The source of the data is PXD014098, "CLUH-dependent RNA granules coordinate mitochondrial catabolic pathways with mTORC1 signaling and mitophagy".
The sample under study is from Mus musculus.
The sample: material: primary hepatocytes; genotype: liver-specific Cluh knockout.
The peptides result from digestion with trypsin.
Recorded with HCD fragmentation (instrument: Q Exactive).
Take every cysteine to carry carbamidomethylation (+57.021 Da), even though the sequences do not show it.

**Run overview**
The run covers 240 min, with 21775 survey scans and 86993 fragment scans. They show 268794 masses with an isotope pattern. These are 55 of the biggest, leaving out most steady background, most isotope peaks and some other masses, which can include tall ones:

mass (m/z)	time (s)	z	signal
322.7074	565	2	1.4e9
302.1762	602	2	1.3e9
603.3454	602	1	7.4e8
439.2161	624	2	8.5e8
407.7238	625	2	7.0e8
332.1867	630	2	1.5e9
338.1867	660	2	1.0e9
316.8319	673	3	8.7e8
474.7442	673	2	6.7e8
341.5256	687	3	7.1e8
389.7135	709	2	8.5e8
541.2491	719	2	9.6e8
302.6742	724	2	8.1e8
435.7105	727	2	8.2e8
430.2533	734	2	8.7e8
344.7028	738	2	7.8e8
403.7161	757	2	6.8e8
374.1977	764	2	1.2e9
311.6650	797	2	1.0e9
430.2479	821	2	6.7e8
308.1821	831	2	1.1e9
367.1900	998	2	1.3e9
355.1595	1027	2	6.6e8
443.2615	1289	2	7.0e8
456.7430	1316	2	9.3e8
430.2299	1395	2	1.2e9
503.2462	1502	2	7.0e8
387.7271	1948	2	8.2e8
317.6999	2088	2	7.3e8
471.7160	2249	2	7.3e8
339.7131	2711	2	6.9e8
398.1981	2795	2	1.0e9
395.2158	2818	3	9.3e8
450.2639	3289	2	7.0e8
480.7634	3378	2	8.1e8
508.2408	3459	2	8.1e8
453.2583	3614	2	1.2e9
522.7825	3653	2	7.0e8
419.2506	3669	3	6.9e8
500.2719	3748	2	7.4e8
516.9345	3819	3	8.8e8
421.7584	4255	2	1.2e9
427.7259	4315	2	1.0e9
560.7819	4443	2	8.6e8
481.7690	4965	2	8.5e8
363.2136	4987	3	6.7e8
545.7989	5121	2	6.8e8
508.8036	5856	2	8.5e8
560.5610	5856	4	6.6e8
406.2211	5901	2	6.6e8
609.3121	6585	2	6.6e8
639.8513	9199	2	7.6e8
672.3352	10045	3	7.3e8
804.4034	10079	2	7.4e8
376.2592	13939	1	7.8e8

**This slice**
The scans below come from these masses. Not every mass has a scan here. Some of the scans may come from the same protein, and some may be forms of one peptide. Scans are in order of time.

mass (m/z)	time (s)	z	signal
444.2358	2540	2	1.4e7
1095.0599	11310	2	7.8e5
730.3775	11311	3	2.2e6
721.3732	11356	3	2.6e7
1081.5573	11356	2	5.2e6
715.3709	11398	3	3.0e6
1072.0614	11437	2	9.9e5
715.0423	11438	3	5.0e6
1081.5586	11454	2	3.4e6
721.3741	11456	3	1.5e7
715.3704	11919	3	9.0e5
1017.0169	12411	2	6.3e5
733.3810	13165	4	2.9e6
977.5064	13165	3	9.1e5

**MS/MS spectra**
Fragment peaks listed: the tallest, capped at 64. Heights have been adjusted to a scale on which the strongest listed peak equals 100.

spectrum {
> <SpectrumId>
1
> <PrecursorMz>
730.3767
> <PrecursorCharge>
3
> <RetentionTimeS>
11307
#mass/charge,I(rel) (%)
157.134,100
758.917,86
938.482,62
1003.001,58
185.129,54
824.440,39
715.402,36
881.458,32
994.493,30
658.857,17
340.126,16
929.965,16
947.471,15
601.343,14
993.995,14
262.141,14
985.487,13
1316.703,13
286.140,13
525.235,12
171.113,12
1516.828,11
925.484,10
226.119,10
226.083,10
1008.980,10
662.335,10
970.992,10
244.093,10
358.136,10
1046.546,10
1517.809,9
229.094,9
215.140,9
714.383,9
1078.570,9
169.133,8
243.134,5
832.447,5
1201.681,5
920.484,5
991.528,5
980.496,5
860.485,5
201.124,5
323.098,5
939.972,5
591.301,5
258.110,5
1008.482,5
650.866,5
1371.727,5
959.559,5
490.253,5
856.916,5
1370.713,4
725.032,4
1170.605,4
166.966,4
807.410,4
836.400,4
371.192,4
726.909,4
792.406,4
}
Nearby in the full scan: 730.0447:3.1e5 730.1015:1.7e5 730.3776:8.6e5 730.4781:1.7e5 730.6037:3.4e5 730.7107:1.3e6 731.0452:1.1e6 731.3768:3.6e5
Peptide: ALENNMSLDEIVRLTS[+27.9949]IDK (strong)
Interpreted peaks: 157.13 is a2, 758.92 is y13 2+, 938.48 is y16 2+, 1003.00 is y17 2+, 185.13 is b2, 824.44 is y14 2+, 715.40 is y12 2+, 881.46 is y15 2+, 994.49 is y17-NH3 2+, 658.86 is y11 2+, 340.13 is int(ENN-H2O), 929.97 is y16-NH3 2+, 601.34 is y10 2+, 994.00 is y17-H2O 2+, 262.14 is y2, 1316.70 is y11, 525.24 is b5-NH3, 1516.83 is y13, 226.08 is int(EN-H2O), 244.09 is int(EN), 358.14 is int(ENN), 229.09 is int(NN), 215.14 is int(LT), 243.13 is int(LE), 1201.68 is y10, 860.49 is y7, 201.12 is int(SL), 591.30 is y5, 959.56 is y8, 490.25 is y4

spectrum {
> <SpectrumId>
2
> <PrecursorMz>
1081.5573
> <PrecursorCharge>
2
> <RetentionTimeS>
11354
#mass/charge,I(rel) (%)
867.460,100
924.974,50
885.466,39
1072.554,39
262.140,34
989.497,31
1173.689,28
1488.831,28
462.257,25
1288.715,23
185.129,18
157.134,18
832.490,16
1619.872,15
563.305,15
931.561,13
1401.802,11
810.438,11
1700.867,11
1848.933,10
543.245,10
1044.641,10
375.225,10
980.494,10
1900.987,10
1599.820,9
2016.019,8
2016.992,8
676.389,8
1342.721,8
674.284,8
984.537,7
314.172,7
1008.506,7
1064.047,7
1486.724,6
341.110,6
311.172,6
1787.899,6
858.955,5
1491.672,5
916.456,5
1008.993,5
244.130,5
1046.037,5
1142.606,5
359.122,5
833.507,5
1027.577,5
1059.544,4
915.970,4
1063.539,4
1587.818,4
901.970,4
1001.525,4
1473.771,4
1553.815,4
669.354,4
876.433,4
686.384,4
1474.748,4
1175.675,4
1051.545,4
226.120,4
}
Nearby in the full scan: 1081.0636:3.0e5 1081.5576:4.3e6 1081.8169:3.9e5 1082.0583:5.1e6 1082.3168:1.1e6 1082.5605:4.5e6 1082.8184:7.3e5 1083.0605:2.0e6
Compared with scan 1, the neutral mass is about 27.01 Da lighter. Recurring here: scan 1's b2 and y2. Shifted by that mass, divided by the ion's charge: that scan's y16 2+ to 924.97, y17 2+ to 989.50.
Peptide: ALEN[+0.9840]NMSLDEIVRLTSIDK (strong); alternatively ALENN[+0.9840]MSLDEIVRLTSIDK (very weak)
Too few site-determining ions to place the modification firmly.
Interpreted peaks under the best match: 867.46 is y15 2+, 924.97 is y16 2+, 1072.55 is parent-H2O 2+, 262.14 is y2, 989.50 is y17 2+, 1173.69 is y10, 1488.83 is y13, 462.26 is y4, 1288.72 is y11, 185.13 is b2, 157.13 is a2, 832.49 is y7, 1619.87 is y14, 563.31 is y5, 931.56 is y8, 1401.80 is y12, 810.44 is y14 2+, 1700.87 is b15, 1848.93 is y16, 543.25 is b5, 1044.64 is y9, 375.23 is y3, 980.49 is y17-H2O 2+, 1900.99 is b17, 1599.82 is b14, 676.39 is y6, 674.28 is b6, 314.17 is b3, 1008.51 is b18 2+, 1486.72 is b13, 341.11 is int(EN[+0.9840]N-H2O), 1787.90 is b16, 858.96 is y15-NH3 2+, 916.46 is y16-NH3 2+, 244.13 is y2-H2O, 1046.04 is y18 2+, 359.12 is int(EN[+0.9840]N), 915.97 is y16-H2O 2+

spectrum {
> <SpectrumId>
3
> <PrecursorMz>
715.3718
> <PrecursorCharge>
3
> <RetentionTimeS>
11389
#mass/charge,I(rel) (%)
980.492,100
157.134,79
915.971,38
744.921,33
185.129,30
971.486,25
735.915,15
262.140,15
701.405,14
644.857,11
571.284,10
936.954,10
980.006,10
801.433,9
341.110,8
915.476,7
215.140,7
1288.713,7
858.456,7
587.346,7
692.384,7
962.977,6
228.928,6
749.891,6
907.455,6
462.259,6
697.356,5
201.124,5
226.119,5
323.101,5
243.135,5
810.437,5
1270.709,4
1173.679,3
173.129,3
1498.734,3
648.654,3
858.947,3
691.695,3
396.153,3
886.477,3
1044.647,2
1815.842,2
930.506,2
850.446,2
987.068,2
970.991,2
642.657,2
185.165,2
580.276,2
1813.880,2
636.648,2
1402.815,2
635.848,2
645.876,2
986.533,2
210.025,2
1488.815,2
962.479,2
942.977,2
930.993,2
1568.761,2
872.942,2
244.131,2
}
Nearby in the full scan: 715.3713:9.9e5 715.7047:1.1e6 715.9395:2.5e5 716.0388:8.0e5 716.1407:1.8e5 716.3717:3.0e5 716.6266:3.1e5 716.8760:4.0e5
Compared with scan 2, the neutral mass is about 18.01 Da lighter. The peaks in common include that scan's b2, y2, y4, y9, y10, y11, y13 and y14 2+. Shifted by that mass, divided by the ion's charge: scan 2's y16 2+ to 915.97, y17 2+ to 980.49.
Peptide: ALENN[-17.0265]MSLDEIVRLTSIDK (moderate)
Interpreted peaks: 980.49 is y17 2+, 157.13 is a2, 915.97 is y16 2+, 744.92 is y13 2+, 185.13 is b2, 971.49 is y17-H2O 2+, 735.92 is y13-H2O 2+, 262.14 is y2, 701.41 is y12 2+, 644.86 is y11 2+, 801.43 is y14-H2O 2+, 341.11 is int(ENN[-17.0265]), 215.14 is int(LT), 1288.71 is y11, 587.35 is y10 2+, 692.38 is y12-H2O 2+, 907.46 is y16-NH3 2+, 462.26 is y4, 201.12 is int(SL), 323.10 is int(ENN[-17.0265]-H2O), 243.14 is int(LE), 810.44 is y14 2+, 1270.71 is y11-H2O, 1173.68 is y10, 173.13 is int(SL-CO), 858.95 is y15 2+, 691.70 is y18 3+, 1044.65 is y9, 850.45 is y15-NH3 2+, 1813.88 is y16-NH3, 635.85 is y11-H2O 2+, 1488.82 is y13, 244.13 is y2-H2O

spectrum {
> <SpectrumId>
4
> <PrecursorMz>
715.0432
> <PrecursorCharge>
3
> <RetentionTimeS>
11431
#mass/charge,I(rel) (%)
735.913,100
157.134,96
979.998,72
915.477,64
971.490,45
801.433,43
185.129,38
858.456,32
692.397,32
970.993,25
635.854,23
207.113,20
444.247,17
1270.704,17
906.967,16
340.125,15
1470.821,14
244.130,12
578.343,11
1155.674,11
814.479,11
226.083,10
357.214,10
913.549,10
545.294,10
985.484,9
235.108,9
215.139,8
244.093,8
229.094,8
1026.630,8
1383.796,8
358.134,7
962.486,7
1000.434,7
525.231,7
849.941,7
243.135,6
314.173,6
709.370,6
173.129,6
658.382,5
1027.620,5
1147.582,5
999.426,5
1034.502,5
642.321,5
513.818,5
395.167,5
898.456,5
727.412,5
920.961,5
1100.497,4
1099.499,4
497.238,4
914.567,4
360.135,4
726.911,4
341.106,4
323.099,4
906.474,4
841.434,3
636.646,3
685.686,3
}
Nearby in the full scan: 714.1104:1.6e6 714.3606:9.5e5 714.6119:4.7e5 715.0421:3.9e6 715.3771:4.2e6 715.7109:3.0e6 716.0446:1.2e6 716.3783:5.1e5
Against scan 2, this peptide measures about 18.99 Da lighter. Recurring here: that scan's b2 and b3. Moved by the same mass, divided by the ion's charge: that scan's y16 2+ to 915.48, y17 2+ to 980.00.
Peptide: ALENNMSLDEIVRLTSID[-18.0106]K (strong)
Interpreted peaks: 735.91 is y13 2+, 157.13 is a2, 980.00 is y17 2+, 915.48 is y16 2+, 971.49 is y17-NH3 2+, 801.43 is y14 2+, 185.13 is b2, 858.46 is y15 2+, 692.40 is y12 2+, 970.99 is y17-H2O 2+, 635.85 is y11 2+, 444.25 is y4, 1270.70 is y11, 906.97 is y16-NH3 2+, 340.13 is int(ENN-H2O), 1470.82 is y13, 244.13 is y2, 578.34 is y10 2+, 1155.67 is y10, 814.48 is y7, 226.08 is int(EN-H2O), 357.21 is y3, 913.55 is y8, 545.29 is y5, 215.14 is int(LT), 244.09 is int(EN), 229.09 is int(NN), 1026.63 is y9, 1383.80 is y12, 358.13 is int(ENN), 525.23 is b5-NH3, 849.94 is y15-NH3 2+, 243.14 is int(LE), 314.17 is b3, 709.37 is parent-NH3 3+, 658.38 is y6, 513.82 is y9 2+, 727.41 is y13-H2O 2+ isotope, 360.14 is int(NNM), 726.91 is y13-H2O 2+, 906.47 is y16-H2O 2+, 841.43 is b15-H2O 2+

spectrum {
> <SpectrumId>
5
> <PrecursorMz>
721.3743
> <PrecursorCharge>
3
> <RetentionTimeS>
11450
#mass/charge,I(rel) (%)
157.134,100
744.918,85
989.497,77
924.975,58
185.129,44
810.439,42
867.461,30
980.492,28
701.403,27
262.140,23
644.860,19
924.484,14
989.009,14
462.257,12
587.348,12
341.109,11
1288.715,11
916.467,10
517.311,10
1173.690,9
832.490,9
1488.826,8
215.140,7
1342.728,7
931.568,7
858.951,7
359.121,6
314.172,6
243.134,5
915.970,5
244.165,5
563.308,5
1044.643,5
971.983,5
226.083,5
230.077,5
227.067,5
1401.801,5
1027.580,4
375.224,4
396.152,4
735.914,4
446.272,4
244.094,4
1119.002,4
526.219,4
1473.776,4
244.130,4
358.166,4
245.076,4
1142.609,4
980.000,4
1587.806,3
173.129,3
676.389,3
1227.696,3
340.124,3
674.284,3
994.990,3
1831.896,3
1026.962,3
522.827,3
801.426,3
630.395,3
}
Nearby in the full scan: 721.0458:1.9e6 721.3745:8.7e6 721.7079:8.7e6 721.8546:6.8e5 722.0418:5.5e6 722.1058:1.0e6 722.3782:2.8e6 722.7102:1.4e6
Same neutral mass as scan 2, at another charge, but 2 min later. The peaks in common include scan 2's y10, y11, y12, y13, y14 2+, y15 2+, y16 2+ and y17 2+.
Peptide: ALEN[+0.9840]NMSLDEIVRLTSIDK (strong)
Interpreted peaks: 157.13 is a2, 744.92 is y13 2+, 989.50 is y17 2+, 924.98 is y16 2+, 185.13 is b2, 810.44 is y14 2+, 867.46 is y15 2+, 980.49 is y17-H2O 2+, 701.40 is y12 2+, 262.14 is y2, 644.86 is y11 2+, 462.26 is y4, 587.35 is y10 2+, 341.11 is int(EN[+0.9840]N-H2O), 1288.72 is y11, 916.47 is y16-NH3 2+, 1173.69 is y10, 832.49 is y7, 1488.83 is y13, 215.14 is int(LT), 931.57 is y8, 858.95 is y15-NH3 2+, 359.12 is int(EN[+0.9840]N), 314.17 is b3, 243.13 is int(LE), 915.97 is y16-H2O 2+, 563.31 is y5, 1044.64 is y9, 230.08 is int(N[+0.9840]N), 227.07 is int(EN[+0.9840]-H2O), 1401.80 is y12, 375.22 is y3, 735.91 is y13-H2O 2+, 526.22 is b5-NH3, 244.13 is y2-H2O, 245.08 is int(EN[+0.9840]), 676.39 is y6, 674.28 is b6, 522.83 is y9 2+, 801.43 is y14-H2O 2+

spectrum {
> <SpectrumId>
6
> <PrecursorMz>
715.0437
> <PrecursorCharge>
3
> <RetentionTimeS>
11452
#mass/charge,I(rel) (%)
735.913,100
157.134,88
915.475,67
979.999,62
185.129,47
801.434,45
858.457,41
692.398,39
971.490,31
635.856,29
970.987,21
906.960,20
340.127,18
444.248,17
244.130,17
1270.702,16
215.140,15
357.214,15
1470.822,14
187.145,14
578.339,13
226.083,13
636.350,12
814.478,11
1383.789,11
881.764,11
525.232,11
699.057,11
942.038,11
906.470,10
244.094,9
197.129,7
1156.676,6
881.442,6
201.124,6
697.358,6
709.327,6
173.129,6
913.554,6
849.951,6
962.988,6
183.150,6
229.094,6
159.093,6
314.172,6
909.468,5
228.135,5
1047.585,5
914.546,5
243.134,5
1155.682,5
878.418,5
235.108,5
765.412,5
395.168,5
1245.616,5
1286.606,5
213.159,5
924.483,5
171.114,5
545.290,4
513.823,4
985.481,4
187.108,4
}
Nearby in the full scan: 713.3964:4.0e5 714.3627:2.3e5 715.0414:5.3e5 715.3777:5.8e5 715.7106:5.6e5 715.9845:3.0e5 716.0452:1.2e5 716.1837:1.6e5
The same precursor as scan 4 and at about the same time. Recurring here: scan 4's y12, y12 2+, y13, y13 2+, y14 2+, y15 2+, y16 2+ and y17 2+.
Peptide: ALENNMSLDEIVRLTSID[-18.0106]K (strong)
Interpreted peaks: 735.91 is y13 2+, 157.13 is a2, 915.48 is y16 2+, 980.00 is y17 2+, 185.13 is b2, 801.43 is y14 2+, 858.46 is y15 2+, 692.40 is y12 2+, 971.49 is y17-NH3 2+, 635.86 is y11 2+, 970.99 is y17-H2O 2+, 906.96 is y16-NH3 2+, 444.25 is y4, 244.13 is y2, 1270.70 is y11, 215.14 is int(LT), 357.21 is y3, 1470.82 is y13, 187.15 is int(LT-CO), 578.34 is y10 2+, 226.08 is int(EN-H2O), 814.48 is y7, 1383.79 is y12, 525.23 is b5-NH3, 906.47 is y16-H2O 2+, 244.09 is int(EN), 197.13 is int(LT-H2O), 1156.68 is y10 isotope, 201.12 is int(SL), 173.13 is int(SL-CO), 913.55 is y8, 849.95 is y15-NH3 2+, 229.09 is int(NN), 314.17 is b3, 243.13 is int(LE), 1155.68 is y10, 213.16 is int(IV), 545.29 is y5, 513.82 is y9 2+

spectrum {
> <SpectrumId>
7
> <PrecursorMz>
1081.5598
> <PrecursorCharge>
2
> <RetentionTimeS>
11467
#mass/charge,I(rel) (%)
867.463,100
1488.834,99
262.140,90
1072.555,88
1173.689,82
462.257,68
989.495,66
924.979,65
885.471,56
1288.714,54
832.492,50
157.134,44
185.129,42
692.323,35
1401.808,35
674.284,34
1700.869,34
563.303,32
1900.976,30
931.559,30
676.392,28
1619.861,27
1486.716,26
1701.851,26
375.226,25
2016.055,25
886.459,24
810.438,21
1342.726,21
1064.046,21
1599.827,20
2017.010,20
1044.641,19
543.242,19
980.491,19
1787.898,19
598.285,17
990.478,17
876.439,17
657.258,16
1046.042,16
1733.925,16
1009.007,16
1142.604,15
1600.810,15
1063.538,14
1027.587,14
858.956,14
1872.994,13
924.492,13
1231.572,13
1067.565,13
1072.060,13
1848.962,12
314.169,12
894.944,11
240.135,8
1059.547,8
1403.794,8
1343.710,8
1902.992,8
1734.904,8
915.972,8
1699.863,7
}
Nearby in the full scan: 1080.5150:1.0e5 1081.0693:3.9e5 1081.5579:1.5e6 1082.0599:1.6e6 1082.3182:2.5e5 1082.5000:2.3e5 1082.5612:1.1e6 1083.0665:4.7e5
Same neutral mass as scan 5, in a different charge state and at about the same time. The peaks in common include scan 5's y10, y11, y12, y13, y14 2+, y15 2+, y16 2+ and y17 2+.
Peptide: ALEN[+0.9840]NMSLDEIVRLTSIDK (strong)
Interpreted peaks: 867.46 is y15 2+, 1488.83 is y13, 262.14 is y2, 1072.56 is parent-H2O 2+, 1173.69 is y10, 462.26 is y4, 989.50 is y17 2+, 924.98 is y16 2+, 1288.71 is y11, 832.49 is y7, 157.13 is a2, 185.13 is b2, 1401.81 is y12, 674.28 is b6, 1700.87 is b15, 563.30 is y5, 1900.98 is b17, 931.56 is y8, 676.39 is y6, 1619.86 is y14, 1486.72 is b13, 375.23 is y3, 810.44 is y14 2+, 1599.83 is b14, 1044.64 is y9, 543.24 is b5, 980.49 is y17-H2O 2+, 1787.90 is b16, 657.26 is b6-NH3, 1046.04 is y18 2+, 1733.93 is y15, 858.96 is y15-NH3 2+, 1231.57 is b11, 1848.96 is y16, 314.17 is b3, 915.97 is y16-H2O 2+

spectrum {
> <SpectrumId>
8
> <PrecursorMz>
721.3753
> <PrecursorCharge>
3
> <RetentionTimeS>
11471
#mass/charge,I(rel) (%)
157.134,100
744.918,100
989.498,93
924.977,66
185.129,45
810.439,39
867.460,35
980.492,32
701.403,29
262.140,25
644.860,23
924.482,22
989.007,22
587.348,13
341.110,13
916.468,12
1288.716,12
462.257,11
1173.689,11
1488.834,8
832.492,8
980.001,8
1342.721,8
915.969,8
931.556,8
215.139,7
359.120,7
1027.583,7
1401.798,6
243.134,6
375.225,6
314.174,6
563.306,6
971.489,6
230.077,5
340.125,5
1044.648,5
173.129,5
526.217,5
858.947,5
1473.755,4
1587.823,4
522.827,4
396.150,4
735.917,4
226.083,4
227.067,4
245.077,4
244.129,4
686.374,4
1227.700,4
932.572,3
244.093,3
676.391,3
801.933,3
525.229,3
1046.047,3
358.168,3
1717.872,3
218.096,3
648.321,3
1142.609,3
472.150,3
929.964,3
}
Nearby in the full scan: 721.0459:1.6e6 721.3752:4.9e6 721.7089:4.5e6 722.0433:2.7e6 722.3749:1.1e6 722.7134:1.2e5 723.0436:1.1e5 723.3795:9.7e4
Same neutral mass as scan 7, in a different charge state and at about the same time. Shared peaks include that scan's y11, y12, y13, y14 2+, y15 2+, y16 2+, y17 2+ and y18 2+.
Peptide: ALEN[+0.9840]NMSLDEIVRLTSIDK (strong)
Interpreted peaks: 157.13 is a2, 744.92 is y13 2+, 989.50 is y17 2+, 924.98 is y16 2+, 185.13 is b2, 810.44 is y14 2+, 867.46 is y15 2+, 980.49 is y17-H2O 2+, 701.40 is y12 2+, 262.14 is y2, 644.86 is y11 2+, 587.35 is y10 2+, 341.11 is int(EN[+0.9840]N-H2O), 916.47 is y16-NH3 2+, 1288.72 is y11, 462.26 is y4, 1173.69 is y10, 1488.83 is y13, 832.49 is y7, 915.97 is y16-H2O 2+, 931.56 is y8, 215.14 is int(LT), 359.12 is int(EN[+0.9840]N), 1401.80 is y12, 243.13 is int(LE), 375.23 is y3, 314.17 is b3, 563.31 is y5, 230.08 is int(N[+0.9840]N), 1044.65 is y9, 526.22 is b5-NH3, 858.95 is y15-NH3 2+, 522.83 is y9 2+, 735.92 is y13-H2O 2+, 227.07 is int(EN[+0.9840]-H2O), 245.08 is int(EN[+0.9840]), 244.13 is y2-H2O, 676.39 is y6, 801.93 is y14-NH3 2+, 525.23 is b5-H2O, 1046.05 is y18 2+

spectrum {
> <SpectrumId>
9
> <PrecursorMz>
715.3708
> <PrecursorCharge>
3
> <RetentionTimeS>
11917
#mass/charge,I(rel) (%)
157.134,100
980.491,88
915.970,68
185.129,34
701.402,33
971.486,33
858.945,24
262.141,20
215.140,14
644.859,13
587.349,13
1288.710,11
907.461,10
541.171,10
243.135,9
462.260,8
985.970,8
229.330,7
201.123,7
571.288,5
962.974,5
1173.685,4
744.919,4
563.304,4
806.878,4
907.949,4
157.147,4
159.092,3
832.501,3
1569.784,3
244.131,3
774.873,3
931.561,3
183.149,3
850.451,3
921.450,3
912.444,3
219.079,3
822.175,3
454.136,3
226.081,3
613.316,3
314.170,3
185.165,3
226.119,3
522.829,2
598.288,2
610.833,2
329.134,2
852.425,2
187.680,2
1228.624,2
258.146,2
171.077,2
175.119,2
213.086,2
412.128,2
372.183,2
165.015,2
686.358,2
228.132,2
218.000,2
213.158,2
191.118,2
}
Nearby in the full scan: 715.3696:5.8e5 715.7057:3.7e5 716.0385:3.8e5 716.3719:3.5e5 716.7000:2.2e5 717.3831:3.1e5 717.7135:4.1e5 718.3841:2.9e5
Compared with scan 6, this peptide measures about 0.98 Da heavier. Recurring here: scan 6's b2 and b3. Moved by the same mass, divided by the ion's charge: that scan's y15 2+ to 858.95, y16 2+ to 915.97, y17 2+ to 980.49.
Peptide: ALENN[-17.0265]MSLDEIVRLTSIDK (moderate)
Interpreted peaks: 157.13 is a2, 980.49 is y17 2+, 915.97 is y16 2+, 185.13 is b2, 701.40 is y12 2+, 971.49 is y17-H2O 2+, 858.95 is y15 2+, 262.14 is y2, 215.14 is int(LT), 644.86 is y11 2+, 587.35 is y10 2+, 1288.71 is y11, 907.46 is y16-NH3 2+, 243.14 is int(LE), 462.26 is y4, 201.12 is int(SL), 1173.69 is y10, 744.92 is y13 2+, 563.30 is y5, 832.50 is y7, 244.13 is y2-H2O, 931.56 is y8, 219.08 is int(MS), 314.17 is b3, 185.17 is int(IV-CO), 522.83 is y9 2+, 213.16 is int(IV)

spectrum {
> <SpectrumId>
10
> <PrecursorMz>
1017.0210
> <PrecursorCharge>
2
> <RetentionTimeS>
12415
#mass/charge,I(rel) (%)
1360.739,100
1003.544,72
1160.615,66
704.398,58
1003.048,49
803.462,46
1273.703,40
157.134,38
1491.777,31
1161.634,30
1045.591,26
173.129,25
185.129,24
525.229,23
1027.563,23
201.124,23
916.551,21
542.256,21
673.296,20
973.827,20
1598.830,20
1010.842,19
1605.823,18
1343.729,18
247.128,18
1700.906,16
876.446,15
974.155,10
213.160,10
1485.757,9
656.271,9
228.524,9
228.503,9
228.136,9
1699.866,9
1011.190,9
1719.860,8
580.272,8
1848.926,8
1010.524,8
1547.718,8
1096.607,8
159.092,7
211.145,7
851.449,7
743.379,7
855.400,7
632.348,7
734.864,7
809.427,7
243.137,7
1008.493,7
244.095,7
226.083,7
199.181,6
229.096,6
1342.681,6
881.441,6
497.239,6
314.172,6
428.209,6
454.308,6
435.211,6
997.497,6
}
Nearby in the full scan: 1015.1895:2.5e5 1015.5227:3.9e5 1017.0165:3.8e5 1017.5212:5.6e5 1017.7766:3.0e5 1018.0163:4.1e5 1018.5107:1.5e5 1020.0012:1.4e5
Relative to scan 4, the neutral mass is about 110.08 Da lighter. Recurring here: that scan's b2 and b3. Moved by the same mass: scan 4's y3 to 247.13 (y2 here), y5 to 435.21 (y4 here), y7 to 704.40 (y6 here), y8 to 803.46 (y7 here), y9 to 916.55 (y8 here).
Peptide: ALENNMSLDEIVRLTSID (very strong)
Interpreted peaks: 1360.74 is y12, 1160.62 is y10, 704.40 is y6, 803.46 is y7, 1273.70 is y11, 157.13 is a2, 1491.78 is y13, 1045.59 is y9, 173.13 is int(SL-CO), 185.13 is b2, 525.23 is b5-NH3, 1027.56 is y9-H2O, 201.12 is int(SL), 916.55 is y8, 542.26 is b5, 673.30 is b6, 1598.83 is b14, 1605.82 is y14, 1343.73 is y12-NH3, 247.13 is y2, 213.16 is int(IV), 1485.76 is b13, 656.27 is b6-NH3, 1699.87 is b15, 1719.86 is y15, 1848.93 is y16, 743.38 is b13 2+, 855.40 is b8-H2O, 734.86 is b13-NH3 2+, 1008.49 is parent-NH3 2+, 244.10 is int(EN), 226.08 is int(EN-H2O), 229.10 is int(NN), 314.17 is b3, 428.21 is b4, 435.21 is y4

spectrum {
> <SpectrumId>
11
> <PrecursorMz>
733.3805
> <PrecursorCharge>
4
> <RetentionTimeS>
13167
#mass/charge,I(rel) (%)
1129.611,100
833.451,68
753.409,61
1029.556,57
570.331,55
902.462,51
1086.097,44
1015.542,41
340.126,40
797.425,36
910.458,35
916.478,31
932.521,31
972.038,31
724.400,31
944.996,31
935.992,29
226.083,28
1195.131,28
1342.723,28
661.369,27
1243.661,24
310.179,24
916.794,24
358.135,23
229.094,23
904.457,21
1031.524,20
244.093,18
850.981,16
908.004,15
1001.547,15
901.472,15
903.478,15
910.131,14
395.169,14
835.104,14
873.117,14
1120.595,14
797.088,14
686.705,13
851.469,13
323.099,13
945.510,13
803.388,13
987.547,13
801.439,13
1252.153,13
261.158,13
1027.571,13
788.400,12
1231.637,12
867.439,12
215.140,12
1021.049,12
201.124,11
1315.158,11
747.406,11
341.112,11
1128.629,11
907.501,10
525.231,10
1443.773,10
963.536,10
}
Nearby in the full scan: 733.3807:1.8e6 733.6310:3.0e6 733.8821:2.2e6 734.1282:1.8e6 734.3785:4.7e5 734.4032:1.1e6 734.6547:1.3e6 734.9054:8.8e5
Against scan 1, this peptide measures about 741.38 Da heavier. Moved by the same mass, divided by the ion's charge: that scan's y4 to 1231.64 (y9 here), y10 2+ to 972.04 (y15 2+ here), y11 2+ to 1029.56 (y16 2+ here), y12 2+ to 1086.10 (y17 2+ here), y13 2+ to 1129.61 (y18 2+ here).
Peptide: ALENNMSLDEIVRLTSIDKW[+31.9898]FLYK (strong)
Interpreted peaks: 1129.61 is y18 2+, 753.41 is y18 3+, 1029.56 is y16 2+, 570.33 is y4, 1086.10 is y17 2+, 340.13 is int(ENN-H2O), 797.43 is y19 3+ isotope, 972.04 is y15 2+, 724.40 is y17 3+, 226.08 is int(EN-H2O), 1195.13 is y19 2+, 310.18 is y2, 358.14 is int(ENN), 229.09 is int(NN), 1031.52 is y7, 244.09 is int(EN), 850.98 is y13 2+, 835.10 is y20 3+, 873.12 is y21 3+, 1120.60 is y18-H2O 2+, 797.09 is y19 3+, 686.71 is y16 3+, 801.44 is y12 2+, 1252.15 is y20 2+, 788.40 is y5, 1231.64 is y9, 215.14 is int(LT), 1021.05 is y16-NH3 2+, 201.12 is int(SL), 525.23 is b5-NH3

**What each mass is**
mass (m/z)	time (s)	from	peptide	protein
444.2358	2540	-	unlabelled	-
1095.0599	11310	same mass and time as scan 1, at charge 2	ALENNMSLDEIVRLTS[+27.9949]IDK	Cps1
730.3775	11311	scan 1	ALENNMSLDEIVRLTS[+27.9949]IDK	Cps1
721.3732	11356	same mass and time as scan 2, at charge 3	ALEN[+0.9840]NMSLDEIVRLTSIDK (site uncertain)	Cps1
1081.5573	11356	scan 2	ALEN[+0.9840]NMSLDEIVRLTSIDK (site uncertain)	Cps1
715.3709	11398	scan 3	ALENN[-17.0265]MSLDEIVRLTSIDK (uncertain)	Cps1, if the peptide is right
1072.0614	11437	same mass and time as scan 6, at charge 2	ALENNMSLDEIVRLTSID[-18.0106]K	Cps1
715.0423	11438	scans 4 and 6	ALENNMSLDEIVRLTSID[-18.0106]K	Cps1
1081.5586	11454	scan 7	ALEN[+0.9840]NMSLDEIVRLTSIDK	Cps1
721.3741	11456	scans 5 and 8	ALEN[+0.9840]NMSLDEIVRLTSIDK	Cps1
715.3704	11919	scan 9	ALENN[-17.0265]MSLDEIVRLTSIDK (uncertain)	Cps1, if the peptide is right
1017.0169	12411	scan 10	ALENNMSLDEIVRLTSID	Cps1
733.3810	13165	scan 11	ALENNMSLDEIVRLTSIDKW[+31.9898]FLYK	Cps1
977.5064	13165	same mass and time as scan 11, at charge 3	ALENNMSLDEIVRLTSIDKW[+31.9898]FLYK	Cps1

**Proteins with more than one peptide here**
- Scans 1, 2, 4, 5, 6, 7, 8, 10 and 11: 3 peptides of Carbamoyl-phosphate synthase [ammonia], mitochondrial (Cps1, Q8C196). These scans cover residues 857-880 of its 1500 residues. Scans 3 and 9 may belong here too.